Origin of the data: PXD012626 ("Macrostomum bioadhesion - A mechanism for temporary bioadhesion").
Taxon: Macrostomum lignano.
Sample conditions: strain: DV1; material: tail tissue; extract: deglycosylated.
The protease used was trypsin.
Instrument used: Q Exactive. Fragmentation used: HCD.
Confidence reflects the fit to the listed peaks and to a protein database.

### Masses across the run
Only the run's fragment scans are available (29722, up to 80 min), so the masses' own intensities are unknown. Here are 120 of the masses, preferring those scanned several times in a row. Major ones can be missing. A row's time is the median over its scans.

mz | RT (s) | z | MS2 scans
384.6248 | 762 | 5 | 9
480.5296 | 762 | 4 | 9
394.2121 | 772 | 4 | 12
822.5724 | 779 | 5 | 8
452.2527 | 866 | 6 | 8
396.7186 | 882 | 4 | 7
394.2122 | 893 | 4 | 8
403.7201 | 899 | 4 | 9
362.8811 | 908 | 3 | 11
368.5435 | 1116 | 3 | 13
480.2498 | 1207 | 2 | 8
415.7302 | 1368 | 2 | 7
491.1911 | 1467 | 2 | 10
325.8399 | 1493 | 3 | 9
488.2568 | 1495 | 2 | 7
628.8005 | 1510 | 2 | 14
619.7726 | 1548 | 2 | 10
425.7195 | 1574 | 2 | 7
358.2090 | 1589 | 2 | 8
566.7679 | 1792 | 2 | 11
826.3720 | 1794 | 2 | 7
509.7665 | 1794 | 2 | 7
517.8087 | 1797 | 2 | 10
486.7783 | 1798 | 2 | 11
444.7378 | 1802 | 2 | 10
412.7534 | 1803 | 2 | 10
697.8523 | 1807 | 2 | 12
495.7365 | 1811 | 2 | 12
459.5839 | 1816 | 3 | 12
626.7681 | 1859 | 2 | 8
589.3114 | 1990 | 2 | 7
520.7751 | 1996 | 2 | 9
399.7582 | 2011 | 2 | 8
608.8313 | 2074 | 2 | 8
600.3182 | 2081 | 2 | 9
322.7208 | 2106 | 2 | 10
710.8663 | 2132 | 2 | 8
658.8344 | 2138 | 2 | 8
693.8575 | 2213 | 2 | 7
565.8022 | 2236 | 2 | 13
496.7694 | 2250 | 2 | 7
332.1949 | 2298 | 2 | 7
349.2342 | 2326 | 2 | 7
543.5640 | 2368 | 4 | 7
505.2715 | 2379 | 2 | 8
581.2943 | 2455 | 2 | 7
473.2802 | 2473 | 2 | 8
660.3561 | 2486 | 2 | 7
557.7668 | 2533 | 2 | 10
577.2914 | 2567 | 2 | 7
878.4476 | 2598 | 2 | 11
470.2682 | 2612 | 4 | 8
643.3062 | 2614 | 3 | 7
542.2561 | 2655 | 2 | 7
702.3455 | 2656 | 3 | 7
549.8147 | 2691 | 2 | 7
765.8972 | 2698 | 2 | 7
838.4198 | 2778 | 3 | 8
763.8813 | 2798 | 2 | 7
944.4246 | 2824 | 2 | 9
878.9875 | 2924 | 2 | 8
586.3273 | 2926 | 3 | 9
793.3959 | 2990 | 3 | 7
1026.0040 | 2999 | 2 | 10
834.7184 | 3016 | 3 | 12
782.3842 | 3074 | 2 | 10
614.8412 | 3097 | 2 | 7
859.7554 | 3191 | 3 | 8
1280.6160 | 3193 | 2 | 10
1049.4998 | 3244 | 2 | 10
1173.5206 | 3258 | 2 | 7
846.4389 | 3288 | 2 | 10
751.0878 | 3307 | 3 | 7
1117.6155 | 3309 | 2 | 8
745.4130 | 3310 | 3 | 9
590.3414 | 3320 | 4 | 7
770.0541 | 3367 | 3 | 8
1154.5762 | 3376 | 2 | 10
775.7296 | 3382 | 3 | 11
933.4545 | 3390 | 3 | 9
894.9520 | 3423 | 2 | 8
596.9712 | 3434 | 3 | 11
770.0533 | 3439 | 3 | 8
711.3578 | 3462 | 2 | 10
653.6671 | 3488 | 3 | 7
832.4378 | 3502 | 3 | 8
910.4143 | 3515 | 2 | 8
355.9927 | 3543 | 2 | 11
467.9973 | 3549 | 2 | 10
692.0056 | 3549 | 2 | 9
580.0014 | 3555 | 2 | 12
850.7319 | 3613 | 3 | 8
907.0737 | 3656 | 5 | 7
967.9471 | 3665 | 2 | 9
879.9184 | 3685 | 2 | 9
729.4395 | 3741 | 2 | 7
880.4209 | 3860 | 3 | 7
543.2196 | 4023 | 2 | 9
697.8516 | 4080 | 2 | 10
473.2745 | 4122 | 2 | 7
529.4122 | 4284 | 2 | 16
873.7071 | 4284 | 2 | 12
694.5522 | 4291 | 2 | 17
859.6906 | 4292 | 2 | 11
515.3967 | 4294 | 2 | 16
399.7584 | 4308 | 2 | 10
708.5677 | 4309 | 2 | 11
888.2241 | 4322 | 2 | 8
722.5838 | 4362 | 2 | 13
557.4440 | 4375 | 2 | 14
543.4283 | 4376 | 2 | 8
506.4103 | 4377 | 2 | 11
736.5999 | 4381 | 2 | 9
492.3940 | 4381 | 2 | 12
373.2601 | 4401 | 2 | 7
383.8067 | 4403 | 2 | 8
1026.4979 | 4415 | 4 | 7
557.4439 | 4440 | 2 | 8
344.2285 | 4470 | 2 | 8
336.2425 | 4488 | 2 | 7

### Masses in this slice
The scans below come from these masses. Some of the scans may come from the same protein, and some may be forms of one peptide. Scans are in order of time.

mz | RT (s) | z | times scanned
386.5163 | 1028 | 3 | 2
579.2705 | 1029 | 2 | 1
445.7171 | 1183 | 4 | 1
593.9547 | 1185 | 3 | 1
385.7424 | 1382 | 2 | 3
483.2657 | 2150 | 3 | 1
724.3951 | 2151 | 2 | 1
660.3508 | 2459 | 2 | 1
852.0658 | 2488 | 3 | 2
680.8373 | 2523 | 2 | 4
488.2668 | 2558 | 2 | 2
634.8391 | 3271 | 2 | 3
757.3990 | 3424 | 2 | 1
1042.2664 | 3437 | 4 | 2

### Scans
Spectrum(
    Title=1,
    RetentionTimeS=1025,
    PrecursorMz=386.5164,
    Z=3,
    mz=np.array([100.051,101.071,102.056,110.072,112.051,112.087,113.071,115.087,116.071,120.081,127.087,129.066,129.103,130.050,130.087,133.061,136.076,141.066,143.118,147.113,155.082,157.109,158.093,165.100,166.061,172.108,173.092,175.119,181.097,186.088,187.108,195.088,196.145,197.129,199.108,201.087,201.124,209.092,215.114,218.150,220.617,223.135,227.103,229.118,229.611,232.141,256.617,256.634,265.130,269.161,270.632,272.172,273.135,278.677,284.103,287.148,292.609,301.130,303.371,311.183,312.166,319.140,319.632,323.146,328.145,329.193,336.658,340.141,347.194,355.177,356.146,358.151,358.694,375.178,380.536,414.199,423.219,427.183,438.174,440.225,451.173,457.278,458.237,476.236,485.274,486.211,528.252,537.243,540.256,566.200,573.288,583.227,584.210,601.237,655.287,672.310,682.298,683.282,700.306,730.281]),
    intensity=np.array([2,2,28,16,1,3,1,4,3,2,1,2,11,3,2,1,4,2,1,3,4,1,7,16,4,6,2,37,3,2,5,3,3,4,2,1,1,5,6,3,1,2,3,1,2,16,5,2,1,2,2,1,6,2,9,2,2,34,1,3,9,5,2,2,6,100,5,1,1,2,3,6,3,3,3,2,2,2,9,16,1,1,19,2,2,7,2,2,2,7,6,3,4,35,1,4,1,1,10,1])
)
Suggested sequence: YHGQDVEPGR (prob. 0.99)
Assigned peaks: imm. Q 101.071; imm. E 102.056; imm. H 110.072; imm. R-NH3 112.087; internal PG-CO 127.087; imm. Y 136.076; internal PG 155.082; y1-H2O 157.109; y1-NH3 158.093; y3^2 165.100; y1 175.119; internal GQ 186.088; internal HG 195.088; internal EP-CO 199.108; internal VE-CO 201.124; internal EP-H2O 209.092; y2-NH3 215.114; y4-H2O^2 220.617; internal EP 227.103; internal VE 229.118; y2 232.141; a2 273.135; b5-NH3^2 292.609; b2 301.130; y3-H2O 311.183; y3-NH3 312.166; internal HGQ 323.146; y3 329.193; b3-H2O 340.141; b3 358.151; internal HGQD 438.174; y4-H2O 440.225; y4 458.237; b4 486.211; b5-H2O 583.227; b5-NH3 584.210; b5 601.237; a6 672.310; b6-H2O 682.298; b6-NH3 683.282; b6 700.306

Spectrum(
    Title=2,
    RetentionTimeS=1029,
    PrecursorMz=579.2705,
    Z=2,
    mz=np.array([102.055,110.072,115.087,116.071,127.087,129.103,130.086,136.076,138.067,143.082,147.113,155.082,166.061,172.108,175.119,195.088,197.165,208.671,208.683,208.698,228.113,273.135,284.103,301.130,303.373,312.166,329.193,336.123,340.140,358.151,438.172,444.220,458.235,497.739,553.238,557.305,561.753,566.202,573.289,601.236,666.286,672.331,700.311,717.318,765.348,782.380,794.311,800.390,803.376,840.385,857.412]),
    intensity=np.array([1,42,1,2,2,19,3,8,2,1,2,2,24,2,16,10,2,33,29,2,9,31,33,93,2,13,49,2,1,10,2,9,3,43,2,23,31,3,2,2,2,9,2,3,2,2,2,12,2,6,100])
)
The same neutral mass as scan 1, in a different charge state and at about the same time. The peaks in common include scan 1's b2, b3, b5, b6, y1, y3 and y4.
Suggested sequence: YHGQDVEPGR (prob. 0.99)
Assigned peaks: imm. E 102.055; imm. H 110.072; internal PG-CO 127.087; imm. Y 136.076; internal PG 155.082; y1 175.119; internal HG 195.088; a2 273.135; b2 301.130; y3-NH3 312.166; y3 329.193; b3-H2O 340.140; b3 358.151; internal HGQD 438.172; y4 458.235; y9^2 497.739; y5 557.305; b5 601.236; y6 672.331; b6 700.311; y7-H2O 782.380; y7 800.390; y8-NH3 840.385; y8 857.412

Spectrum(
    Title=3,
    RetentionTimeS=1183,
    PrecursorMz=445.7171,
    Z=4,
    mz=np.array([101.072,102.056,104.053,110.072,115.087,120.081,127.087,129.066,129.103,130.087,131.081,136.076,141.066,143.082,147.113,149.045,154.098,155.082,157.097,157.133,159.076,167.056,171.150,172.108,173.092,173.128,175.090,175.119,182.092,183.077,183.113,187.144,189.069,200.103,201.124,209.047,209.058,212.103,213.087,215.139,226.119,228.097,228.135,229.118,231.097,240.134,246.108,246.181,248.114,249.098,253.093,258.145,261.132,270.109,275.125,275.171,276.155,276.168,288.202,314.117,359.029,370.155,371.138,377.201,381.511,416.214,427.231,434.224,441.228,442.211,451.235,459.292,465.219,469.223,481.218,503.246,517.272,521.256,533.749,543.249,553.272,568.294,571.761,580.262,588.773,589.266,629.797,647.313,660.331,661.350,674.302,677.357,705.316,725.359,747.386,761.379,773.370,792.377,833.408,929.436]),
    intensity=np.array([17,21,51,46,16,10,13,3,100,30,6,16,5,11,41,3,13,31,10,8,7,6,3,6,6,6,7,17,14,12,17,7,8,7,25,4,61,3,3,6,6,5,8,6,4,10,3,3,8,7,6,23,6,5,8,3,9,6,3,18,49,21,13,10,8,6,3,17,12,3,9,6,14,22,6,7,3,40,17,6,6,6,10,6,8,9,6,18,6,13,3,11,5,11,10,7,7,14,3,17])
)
Suggested sequence: QAMGVVQHHDGVSGTEK (prob. 0.99)
Assigned peaks: a1 101.072; imm. E 102.056; imm. M 104.053; imm. H 110.072; y1-H2O 129.103; y1-NH3 130.087; internal GT-CO 131.081; internal GT-H2O 141.066; y1 147.113; internal GV 157.097; internal GT 159.076; a2 172.108; b2-H2O 182.092; b2-NH3 183.077; internal MG 189.069; b2 200.103; internal TE-H2O 213.087; internal SGT-H2O 228.097; internal VQ 228.135; internal TE 231.097; internal SGT 246.108; internal HD 253.093; y2-H2O 258.145; y5^2 261.132; internal HH 275.125; y2 276.155; b3-NH3 314.117; b4-H2O 370.155; b4-NH3 371.138; y3 377.201; y4-H2O 416.214; y4 434.224; y9^2 465.219; b5-H2O 469.223; y5-H2O 503.246; y5 521.256; y10^2 533.749; b10-H2O^2 543.249; b6-H2O 568.294; b11-H2O^2 571.761; y11-H2O^2 588.773; y11-NH3^2 589.266; y12^2 647.313; y14^2 725.359; y8 792.377; b8-H2O 833.408; y9 929.436

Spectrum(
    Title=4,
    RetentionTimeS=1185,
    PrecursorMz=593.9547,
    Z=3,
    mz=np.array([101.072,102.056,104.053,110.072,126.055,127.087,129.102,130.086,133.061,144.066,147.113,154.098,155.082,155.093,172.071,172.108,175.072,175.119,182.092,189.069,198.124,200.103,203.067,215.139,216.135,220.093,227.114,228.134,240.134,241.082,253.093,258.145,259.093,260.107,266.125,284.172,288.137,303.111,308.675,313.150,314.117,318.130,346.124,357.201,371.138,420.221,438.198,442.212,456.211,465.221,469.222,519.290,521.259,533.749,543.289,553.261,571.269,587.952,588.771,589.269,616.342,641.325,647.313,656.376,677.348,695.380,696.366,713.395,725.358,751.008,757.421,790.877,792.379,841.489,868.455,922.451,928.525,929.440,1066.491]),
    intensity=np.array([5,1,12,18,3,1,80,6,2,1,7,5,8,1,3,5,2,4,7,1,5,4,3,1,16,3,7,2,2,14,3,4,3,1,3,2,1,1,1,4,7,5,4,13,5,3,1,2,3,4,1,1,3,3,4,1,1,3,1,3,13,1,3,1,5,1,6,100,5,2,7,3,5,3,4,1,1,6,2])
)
Same neutral mass as scan 3, at another charge and at about the same time. The peaks in common include that scan's y1, y5, y8, y9, y9^2, y10^2, y12^2 and y14^2.
Suggested sequence: QAMGVVQHHDGVSGTEK (prob. 0.99)
Assigned peaks: a1 101.072; imm. E 102.056; imm. M 104.053; imm. H 110.072; y1-H2O 129.102; y1-NH3 130.086; y1 147.113; a2 172.108; b2-H2O 182.092; b2 200.103; y2-H2O 258.145; internal AMG 260.107; internal MGV 288.137; b3-NH3 314.117; b4-NH3 371.138; y9-H2O^2 456.211; y9^2 465.221; b5-H2O 469.222; y5 521.259; y10^2 533.749; precursor-H2O^3 587.952; y11-H2O^2 588.771; y11-NH3^2 589.269; y12^2 647.313; y7 677.348; y14^2 725.358; y15^2 790.877; y8 792.379; y9 929.440; y10 1066.491

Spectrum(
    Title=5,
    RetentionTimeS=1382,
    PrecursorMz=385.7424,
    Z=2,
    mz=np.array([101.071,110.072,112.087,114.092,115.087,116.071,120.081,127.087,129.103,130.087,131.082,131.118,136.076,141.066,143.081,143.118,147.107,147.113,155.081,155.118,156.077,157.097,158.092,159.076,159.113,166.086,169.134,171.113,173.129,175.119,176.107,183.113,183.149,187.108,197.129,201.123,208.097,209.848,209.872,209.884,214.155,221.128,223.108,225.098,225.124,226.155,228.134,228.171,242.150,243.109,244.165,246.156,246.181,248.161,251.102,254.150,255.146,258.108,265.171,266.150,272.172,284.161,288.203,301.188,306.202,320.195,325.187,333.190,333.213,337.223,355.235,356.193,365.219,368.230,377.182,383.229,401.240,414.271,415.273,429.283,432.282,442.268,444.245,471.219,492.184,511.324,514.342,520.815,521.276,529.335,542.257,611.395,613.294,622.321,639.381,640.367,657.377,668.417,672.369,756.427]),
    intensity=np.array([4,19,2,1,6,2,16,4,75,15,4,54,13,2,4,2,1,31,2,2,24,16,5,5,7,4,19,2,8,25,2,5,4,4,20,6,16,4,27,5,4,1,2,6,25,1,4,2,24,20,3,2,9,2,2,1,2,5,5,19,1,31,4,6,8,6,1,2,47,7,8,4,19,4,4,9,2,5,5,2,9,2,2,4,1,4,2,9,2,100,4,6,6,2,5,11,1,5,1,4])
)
Suggested sequence: IQPVSVK (prob. 0.85); else LQPVSVK (prob. 0.10)
I/L variants: identical fragment masses.
Assigned peaks, assuming the first: imm. Q 101.071; y1-H2O 129.103; y1-NH3 130.087; y1 147.113; a2 214.155; b2-NH3 225.124; y2-H2O 228.171; b2 242.150; y2 246.181; y5^2 265.171; internal PVS-H2O 266.150; internal PVS 284.161; y6-H2O^2 320.195; internal QPV 325.187; y3 333.213; internal PVSV 383.229; y4-H2O 414.271; y4 432.282; y5-H2O 511.324; y5 529.335; y6-H2O 639.381; y6-NH3 640.367

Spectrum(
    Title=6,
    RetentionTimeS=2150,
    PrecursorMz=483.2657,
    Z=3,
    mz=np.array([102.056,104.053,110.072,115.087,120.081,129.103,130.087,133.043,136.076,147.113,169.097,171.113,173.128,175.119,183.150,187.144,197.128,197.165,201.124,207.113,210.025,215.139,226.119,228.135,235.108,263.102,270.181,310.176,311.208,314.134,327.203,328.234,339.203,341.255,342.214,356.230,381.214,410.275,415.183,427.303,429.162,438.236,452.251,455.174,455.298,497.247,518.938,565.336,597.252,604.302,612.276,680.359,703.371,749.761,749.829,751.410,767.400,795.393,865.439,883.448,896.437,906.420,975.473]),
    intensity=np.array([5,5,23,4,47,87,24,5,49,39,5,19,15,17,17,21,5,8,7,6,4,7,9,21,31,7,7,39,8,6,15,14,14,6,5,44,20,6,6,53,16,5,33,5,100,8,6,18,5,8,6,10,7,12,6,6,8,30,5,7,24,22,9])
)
Suggested sequence: KGGLVPTDDLAAYK (prob. 0.99)
Assigned peaks: y1-H2O 129.103; y1-NH3 130.087; imm. Y 136.076; y1 147.113; b2-NH3 169.097; internal GL 171.113; internal VP 197.128; internal AY-CO 207.113; b3-NH3 226.119; internal GGL 228.135; internal AY 235.108; internal GLV 270.181; y2 310.176; internal PTD 314.134; b7^2 327.203; a4 328.234; b4-NH3 339.203; b4 356.230; y3 381.214; internal DDLA 415.183; a5 427.303; internal PTDD 429.162; y4 452.251; b5 455.298; y9^2 497.247; y5 565.336; y6 680.359; y7 795.393; b9-H2O 865.439; b9 883.448; y8 896.437; y9-H2O 975.473

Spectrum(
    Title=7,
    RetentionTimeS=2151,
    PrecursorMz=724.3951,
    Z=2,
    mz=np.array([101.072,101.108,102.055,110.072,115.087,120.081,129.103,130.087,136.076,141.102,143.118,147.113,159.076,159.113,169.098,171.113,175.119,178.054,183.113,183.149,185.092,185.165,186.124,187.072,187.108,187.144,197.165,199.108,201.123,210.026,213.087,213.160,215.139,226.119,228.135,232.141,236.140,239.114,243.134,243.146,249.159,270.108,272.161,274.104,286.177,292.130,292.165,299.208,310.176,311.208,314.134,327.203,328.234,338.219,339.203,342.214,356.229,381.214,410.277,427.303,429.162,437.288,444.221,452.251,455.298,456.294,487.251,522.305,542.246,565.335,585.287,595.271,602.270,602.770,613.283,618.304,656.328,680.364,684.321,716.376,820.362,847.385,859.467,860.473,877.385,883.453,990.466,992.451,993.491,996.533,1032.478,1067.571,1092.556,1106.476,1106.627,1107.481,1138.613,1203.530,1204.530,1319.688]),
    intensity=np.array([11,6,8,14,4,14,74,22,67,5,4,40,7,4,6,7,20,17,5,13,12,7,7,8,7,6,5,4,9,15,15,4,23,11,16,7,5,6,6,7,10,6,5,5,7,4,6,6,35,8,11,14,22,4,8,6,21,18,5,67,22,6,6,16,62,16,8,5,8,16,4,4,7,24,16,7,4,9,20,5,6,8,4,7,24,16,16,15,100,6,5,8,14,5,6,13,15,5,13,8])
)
The same neutral mass as scan 6, at another charge and at about the same time. Recurring here: that scan's b7^2, b9, y1, y2, y3, y4, y5 and y6.
Suggested sequence: KGGLVPTDDLAAYK (prob. 0.99)
Assigned peaks: a1 101.108; y1-H2O 129.103; y1-NH3 130.087; imm. Y 136.076; y1 147.113; b2-NH3 169.098; b2 186.124; b3-NH3 226.119; internal GGL 228.135; b3 243.146; y2-H2O 292.165; y2 310.176; internal PTD 314.134; b7^2 327.203; a4 328.234; b4-H2O 338.219; b4-NH3 339.203; b4 356.229; y3 381.214; a5 427.303; internal PTDD 429.162; b5-H2O 437.288; y4 452.251; b5 455.298; internal PTDDL 542.246; y5 565.335; internal PTDDLA 613.283; y6 680.364; b9 883.453; y9 993.491; b10 996.533; b11 1067.571; y10 1092.556; b12 1138.613; y13 1319.688

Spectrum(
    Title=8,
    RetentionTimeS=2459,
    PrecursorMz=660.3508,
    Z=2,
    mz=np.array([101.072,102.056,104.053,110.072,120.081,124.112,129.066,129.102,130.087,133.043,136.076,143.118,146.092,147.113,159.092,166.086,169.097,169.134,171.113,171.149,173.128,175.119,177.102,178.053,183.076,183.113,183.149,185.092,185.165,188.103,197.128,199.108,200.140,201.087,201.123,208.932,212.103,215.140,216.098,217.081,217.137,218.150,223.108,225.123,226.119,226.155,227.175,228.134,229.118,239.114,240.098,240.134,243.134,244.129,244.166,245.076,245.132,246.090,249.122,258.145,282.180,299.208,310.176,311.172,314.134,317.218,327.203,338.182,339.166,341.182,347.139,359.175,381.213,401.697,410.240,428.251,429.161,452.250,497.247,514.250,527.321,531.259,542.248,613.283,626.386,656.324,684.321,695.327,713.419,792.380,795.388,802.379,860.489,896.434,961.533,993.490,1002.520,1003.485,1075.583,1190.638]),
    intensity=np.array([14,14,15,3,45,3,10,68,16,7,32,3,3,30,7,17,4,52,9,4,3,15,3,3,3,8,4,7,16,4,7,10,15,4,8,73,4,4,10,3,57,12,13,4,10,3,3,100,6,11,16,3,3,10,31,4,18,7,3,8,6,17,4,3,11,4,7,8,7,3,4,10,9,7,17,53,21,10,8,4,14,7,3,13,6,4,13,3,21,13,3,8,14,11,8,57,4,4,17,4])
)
Against scan 6, the neutral mass is about 128.09 Da lighter. Shared peaks include that scan's y1, y2, y3, y4, y7, y8 and y9^2. Moved by the same mass: scan 6's b4 to 228.134 (b3 here), b5 to 327.203 (b4 here).
Suggested sequence: GGLVPTDDLAAYK (prob. 0.90)
Assigned peaks: y1-H2O 129.102; y1-NH3 130.087; imm. Y 136.076; y1 147.113; a3 200.140; b3 228.134; a4 299.208; y2 310.176; internal PTD 314.134; b4 327.203; y3 381.213; internal PTDD 429.161; y4 452.250; y9^2 497.247; internal PTDDL 542.248; internal PTDDLA 613.283; y7 795.388; y8 896.434; y9 993.490
Likely interfering peptide: IMNTFSVVPSPK/2 at m/z 660.36, with y2 244.166; b2 245.132; b3 359.175; y4 428.251; y5 527.321; y6 626.386; y7 713.419; y8 860.489; y9 961.533; y10 1075.583

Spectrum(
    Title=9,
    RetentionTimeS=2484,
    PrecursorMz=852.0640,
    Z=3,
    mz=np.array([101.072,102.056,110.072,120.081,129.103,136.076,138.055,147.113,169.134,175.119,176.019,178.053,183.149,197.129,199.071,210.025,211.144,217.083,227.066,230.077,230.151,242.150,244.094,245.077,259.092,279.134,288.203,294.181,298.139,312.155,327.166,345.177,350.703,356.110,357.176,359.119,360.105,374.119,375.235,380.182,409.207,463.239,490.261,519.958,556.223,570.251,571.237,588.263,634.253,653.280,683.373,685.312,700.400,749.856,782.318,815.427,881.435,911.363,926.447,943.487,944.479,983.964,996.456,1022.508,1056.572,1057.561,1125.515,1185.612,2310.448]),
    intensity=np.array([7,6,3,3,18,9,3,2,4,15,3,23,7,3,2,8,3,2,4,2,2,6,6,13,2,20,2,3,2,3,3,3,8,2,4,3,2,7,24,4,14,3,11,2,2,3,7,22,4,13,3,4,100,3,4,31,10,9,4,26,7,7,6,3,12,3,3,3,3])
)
Suggested sequence: TKDNEPPVDEDEELQDPIDSIR (prob. 0.99)
Assigned peaks: imm. Q 101.072; imm. E 102.056; internal PV-CO 169.134; y1 175.119; internal PI-CO 183.149; internal PV 197.129; internal PI 211.144; internal DE-CO 217.083; internal DE-H2O 227.066; internal DN 230.077; b2 230.151; internal LQ 242.150; internal NE 244.094; internal DE 245.077; internal EE 259.092; y2 288.203; internal PPV 294.181; internal PVD 312.155; b3-H2O 327.166; b3 345.177; y6^2 350.703; internal EDE-H2O 356.110; internal LQD 357.176; internal DNE 359.119; internal DED 360.105; internal EDE 374.119; y3 375.235; internal PPVD 409.207; y8-H2O^2 463.239; y4 490.261; internal PVDED 556.223; b5-H2O 570.251; b5-NH3 571.237; b5 588.263; internal PPVDED 653.280; y6-NH3 683.373; b6 685.312; y6 700.400; y7 815.427; b8 881.435; y8 943.487; y17^2 983.964; b9 996.456; y9 1056.572; b10 1125.515; y10 1185.612

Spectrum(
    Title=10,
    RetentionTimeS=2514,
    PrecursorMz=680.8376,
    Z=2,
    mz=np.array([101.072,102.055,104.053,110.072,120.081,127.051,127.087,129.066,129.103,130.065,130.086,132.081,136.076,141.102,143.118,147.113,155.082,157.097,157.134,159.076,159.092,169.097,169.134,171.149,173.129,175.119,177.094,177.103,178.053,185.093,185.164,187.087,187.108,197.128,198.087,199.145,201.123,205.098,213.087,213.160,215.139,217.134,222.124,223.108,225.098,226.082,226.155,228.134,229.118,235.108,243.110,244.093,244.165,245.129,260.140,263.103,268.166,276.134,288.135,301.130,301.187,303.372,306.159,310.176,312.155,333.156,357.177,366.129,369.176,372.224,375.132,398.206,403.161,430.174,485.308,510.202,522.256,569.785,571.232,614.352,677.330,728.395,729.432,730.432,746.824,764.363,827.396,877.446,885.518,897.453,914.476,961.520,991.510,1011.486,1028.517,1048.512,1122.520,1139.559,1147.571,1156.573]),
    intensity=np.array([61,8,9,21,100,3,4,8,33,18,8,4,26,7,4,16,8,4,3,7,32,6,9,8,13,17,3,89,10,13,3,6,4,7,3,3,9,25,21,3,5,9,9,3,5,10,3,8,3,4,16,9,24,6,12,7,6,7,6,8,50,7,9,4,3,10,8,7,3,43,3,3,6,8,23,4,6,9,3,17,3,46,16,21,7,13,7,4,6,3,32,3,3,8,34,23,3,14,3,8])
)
Suggested sequence: GFQNWNELAGPK (prob. 0.99)
Assigned peaks: imm. Q 101.072; imm. E 102.055; imm. F 120.081; internal GP-CO 127.087; internal AG 129.066; y1-H2O 129.103; y1-NH3 130.086; y1 147.113; internal GP 155.082; imm. W 159.092; a2 177.103; b2-H2O 187.087; b2 205.098; internal NE-H2O 226.082; y2-H2O 226.155; internal QN 243.110; internal NE 244.093; y2 244.165; internal FQ 276.134; internal NW 301.130; y3 301.187; b3 333.156; internal NEL 357.177; y4 372.224; b4-NH3 430.174; y5 485.308; y10-H2O^2 569.785; y6 614.352; y7 728.395; y8-NH3 897.453; y8 914.476; y9-NH3 1011.486; y9 1028.517; y10-NH3 1139.559; y10 1156.573

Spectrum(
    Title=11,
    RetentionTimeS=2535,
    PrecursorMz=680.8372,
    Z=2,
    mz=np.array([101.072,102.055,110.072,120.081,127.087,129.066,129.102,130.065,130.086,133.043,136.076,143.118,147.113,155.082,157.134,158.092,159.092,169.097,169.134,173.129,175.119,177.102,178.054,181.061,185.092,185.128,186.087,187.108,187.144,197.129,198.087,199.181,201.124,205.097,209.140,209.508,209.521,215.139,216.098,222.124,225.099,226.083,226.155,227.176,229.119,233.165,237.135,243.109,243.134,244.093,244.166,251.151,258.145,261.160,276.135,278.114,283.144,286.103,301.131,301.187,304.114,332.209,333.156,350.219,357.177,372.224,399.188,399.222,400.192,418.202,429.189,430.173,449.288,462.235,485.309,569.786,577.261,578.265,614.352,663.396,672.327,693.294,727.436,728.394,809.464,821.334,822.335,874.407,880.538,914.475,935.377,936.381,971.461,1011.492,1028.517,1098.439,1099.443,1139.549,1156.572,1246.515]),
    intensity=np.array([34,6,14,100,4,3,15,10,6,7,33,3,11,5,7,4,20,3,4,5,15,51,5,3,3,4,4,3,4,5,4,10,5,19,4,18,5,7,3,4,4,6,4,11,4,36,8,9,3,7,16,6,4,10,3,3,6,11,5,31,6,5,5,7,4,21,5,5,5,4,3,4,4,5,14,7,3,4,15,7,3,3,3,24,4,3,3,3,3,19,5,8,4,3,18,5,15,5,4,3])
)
Same precursor as scan 10 and at about the same time. The peaks in common include that scan's y3, y4, y5, y6, y7, y8, y9 and y10.
Suggested sequence: GFQNWNELAGPK (prob. 0.99)
Assigned peaks: imm. Q 101.072; imm. E 102.055; imm. F 120.081; internal GP-CO 127.087; internal AG 129.066; y1-H2O 129.102; y1-NH3 130.086; y1 147.113; internal GP 155.082; internal LA-CO 157.134; imm. W 159.092; a2 177.102; internal LA 185.128; b2 205.097; internal EL-CO 215.139; internal NE-CO 216.098; internal NE-H2O 226.083; y2-H2O 226.155; internal QN 243.109; internal EL 243.134; internal NE 244.093; y2 244.166; internal FQ 276.135; internal NW 301.131; y3 301.187; b3 333.156; internal NEL 357.177; y4 372.224; b4-H2O 429.189; b4-NH3 430.173; y5 485.309; y10-H2O^2 569.786; y6 614.352; precursor-NH3^2 672.327; y7 728.394; y8 914.475; y9-NH3 1011.492; y9 1028.517; y10-NH3 1139.549; y10 1156.572

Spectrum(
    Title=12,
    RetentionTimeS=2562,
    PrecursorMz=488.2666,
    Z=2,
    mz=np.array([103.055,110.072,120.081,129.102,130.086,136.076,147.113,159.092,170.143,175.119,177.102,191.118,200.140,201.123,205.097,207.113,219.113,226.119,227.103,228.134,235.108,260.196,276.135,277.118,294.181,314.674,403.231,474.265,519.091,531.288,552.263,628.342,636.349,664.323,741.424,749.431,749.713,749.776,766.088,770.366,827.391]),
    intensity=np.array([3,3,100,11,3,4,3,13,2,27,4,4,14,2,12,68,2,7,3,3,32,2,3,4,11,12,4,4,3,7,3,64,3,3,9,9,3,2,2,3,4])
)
Suggested sequence: SFLPQLDR (prob. 0.98)
Assigned peaks: imm. F 120.081; y1 175.119; a2 207.113; internal PQ 226.119; b2 235.108; y5^2 314.674; y3 403.231; y4 531.288; y5 628.342; y6 741.424

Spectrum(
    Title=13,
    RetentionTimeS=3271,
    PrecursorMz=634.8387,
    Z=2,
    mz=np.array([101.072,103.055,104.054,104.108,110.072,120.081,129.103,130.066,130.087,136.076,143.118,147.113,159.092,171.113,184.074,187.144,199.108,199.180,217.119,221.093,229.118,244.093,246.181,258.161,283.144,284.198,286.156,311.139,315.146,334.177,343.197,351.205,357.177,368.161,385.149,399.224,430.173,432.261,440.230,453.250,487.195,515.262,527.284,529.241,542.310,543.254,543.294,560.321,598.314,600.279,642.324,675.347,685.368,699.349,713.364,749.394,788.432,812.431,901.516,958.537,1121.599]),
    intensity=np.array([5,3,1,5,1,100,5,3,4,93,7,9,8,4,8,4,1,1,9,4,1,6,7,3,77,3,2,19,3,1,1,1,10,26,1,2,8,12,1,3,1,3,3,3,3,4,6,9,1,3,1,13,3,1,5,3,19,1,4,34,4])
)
Suggested sequence: FYGIIDQWVK (prob. 0.99)
Assigned peaks: imm. Q 101.072; imm. F 120.081; y1-H2O 129.103; y1-NH3 130.087; imm. Y 136.076; internal GI-CO 143.118; y1 147.113; imm. W 159.092; internal GI 171.113; internal YG 221.093; internal ID 229.118; internal DQ 244.093; y2 246.181; internal WV-CO 258.161; a2 283.144; internal GII 284.198; internal WV 286.156; b2 311.139; internal QW 315.146; internal YGI 334.177; internal IDQ 357.177; b3 368.161; internal GIID 399.224; internal DQW 430.173; y3 432.261; internal DQWV 529.241; y4-H2O 542.310; internal IDQW 543.254; y4-NH3 543.294; y4 560.321; y5 675.347; y6 788.432; y7 901.516; y8 958.537; y9 1121.599

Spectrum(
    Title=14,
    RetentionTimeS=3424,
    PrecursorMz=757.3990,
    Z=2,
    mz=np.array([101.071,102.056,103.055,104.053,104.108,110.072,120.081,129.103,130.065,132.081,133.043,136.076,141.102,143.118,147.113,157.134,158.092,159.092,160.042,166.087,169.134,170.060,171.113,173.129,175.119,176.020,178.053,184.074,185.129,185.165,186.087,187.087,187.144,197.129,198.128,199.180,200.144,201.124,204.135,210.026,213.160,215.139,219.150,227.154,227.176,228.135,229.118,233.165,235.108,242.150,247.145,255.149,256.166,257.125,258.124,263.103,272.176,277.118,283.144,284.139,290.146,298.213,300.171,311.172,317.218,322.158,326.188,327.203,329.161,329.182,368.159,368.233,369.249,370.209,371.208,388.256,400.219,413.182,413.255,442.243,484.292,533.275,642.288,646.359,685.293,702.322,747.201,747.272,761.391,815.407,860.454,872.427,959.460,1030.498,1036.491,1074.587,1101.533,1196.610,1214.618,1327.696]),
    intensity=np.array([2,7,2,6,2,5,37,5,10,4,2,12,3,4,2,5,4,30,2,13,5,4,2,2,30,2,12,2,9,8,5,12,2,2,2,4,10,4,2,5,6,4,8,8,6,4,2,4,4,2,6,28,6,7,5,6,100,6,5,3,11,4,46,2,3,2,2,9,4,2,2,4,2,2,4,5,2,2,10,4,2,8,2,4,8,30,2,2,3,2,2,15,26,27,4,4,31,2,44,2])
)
Suggested sequence: WILAASGLPWEDR (prob. 0.90)
Assigned peaks: imm. E 102.056; internal GL-CO 143.118; internal LA-CO 157.134; y1-NH3 158.092; imm. W 159.092; internal GL 171.113; y1 175.119; internal LA 185.129; internal IL-CO 199.180; internal IL 227.176; internal LAA 256.166; a2 272.176; internal PW 284.139; y2 290.146; internal ILA 298.213; b2 300.171; internal ASGL 329.182; internal ILAA 369.249; internal PWE 413.182; b3 413.255; b4 484.292; y5-NH3 685.293; y5 702.322; y6 815.407; y7 872.427; y8 959.460; y9 1030.498; y10 1101.533; y11-H2O 1196.610; y11 1214.618; y12 1327.696

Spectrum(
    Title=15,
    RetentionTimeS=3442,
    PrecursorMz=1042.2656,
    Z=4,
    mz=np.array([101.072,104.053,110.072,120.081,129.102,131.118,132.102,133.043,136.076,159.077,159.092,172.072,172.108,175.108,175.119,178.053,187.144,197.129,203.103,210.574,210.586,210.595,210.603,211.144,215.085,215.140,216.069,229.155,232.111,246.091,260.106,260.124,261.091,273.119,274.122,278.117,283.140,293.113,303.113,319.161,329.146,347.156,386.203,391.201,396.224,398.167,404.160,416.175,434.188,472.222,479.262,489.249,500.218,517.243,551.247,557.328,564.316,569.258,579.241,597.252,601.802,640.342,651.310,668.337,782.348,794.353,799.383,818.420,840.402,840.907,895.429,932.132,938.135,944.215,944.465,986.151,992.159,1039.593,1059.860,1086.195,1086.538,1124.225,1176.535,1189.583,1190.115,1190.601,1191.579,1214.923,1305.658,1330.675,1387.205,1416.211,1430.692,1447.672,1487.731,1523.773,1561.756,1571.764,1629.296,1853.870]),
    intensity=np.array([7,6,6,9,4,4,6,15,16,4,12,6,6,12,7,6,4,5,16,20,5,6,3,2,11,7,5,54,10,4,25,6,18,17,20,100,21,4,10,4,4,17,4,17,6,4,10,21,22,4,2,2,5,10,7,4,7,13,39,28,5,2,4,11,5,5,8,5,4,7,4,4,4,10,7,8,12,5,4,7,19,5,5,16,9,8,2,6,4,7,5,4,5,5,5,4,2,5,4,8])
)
Suggested sequence: no reliable match

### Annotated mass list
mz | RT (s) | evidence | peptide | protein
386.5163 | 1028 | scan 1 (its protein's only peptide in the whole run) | YHGQDVEPGR | Translocon-associated protein subunit alpha (A0A1I8IMW4) (rests on one peptide)
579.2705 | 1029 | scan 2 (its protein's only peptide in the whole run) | YHGQDVEPGR | Translocon-associated protein subunit alpha (A0A1I8IMW4) (rests on one peptide)
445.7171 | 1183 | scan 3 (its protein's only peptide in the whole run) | QAMGVVQHHDGVSGTEK | Alpha-mannosidase (A0A267GG73) (rests on one peptide)
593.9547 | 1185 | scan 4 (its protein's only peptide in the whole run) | QAMGVVQHHDGVSGTEK | Alpha-mannosidase (A0A267GG73) (rests on one peptide)
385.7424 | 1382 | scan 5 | IQPVSVK | 10 kDa heat shock protein, mitochondrial (A0A267GPG5)
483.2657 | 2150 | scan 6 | KGGLVPTDDLAAYK | Glutathione transferase (A0A267ELD5)
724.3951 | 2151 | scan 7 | KGGLVPTDDLAAYK | Glutathione transferase (A0A267ELD5)
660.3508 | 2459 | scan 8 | GGLVPTDDLAAYK | Glutathione transferase (A0A267ELD5)
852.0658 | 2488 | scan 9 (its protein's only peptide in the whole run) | TKDNEPPVDEDEELQDPIDSIR | Cytochrome b-c1 complex subunit 6 (A0A267FHK4) (rests on one peptide)
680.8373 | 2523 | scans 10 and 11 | GFQNWNELAGPK | Glutathione transferase (A0A267ELD5)
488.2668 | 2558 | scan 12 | SFLPQLDR | 10 kDa heat shock protein, mitochondrial (A0A267GPG5)
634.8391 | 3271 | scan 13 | FYGIIDQWVK | Glutathione transferase (A0A267ELD5)
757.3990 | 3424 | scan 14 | WILAASGLPWEDR | a variant or close relative of Glutathione transferase (A0A267ELD5)
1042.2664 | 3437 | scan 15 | no label | -

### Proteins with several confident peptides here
- Scans 5 and 12: 2 peptides of 10 kDa heat shock protein, mitochondrial (BOX15_Mlig009160g1, A0A267GPG5). These scans cover residues 16-23 and 68-74 of its 110 residues.
- Scans 6, 7, 8, 10, 11, 13 and 14: 5 peptides of Glutathione transferase (BOX15_Mlig024113g1, A0A267ELD5) or of its close relatives.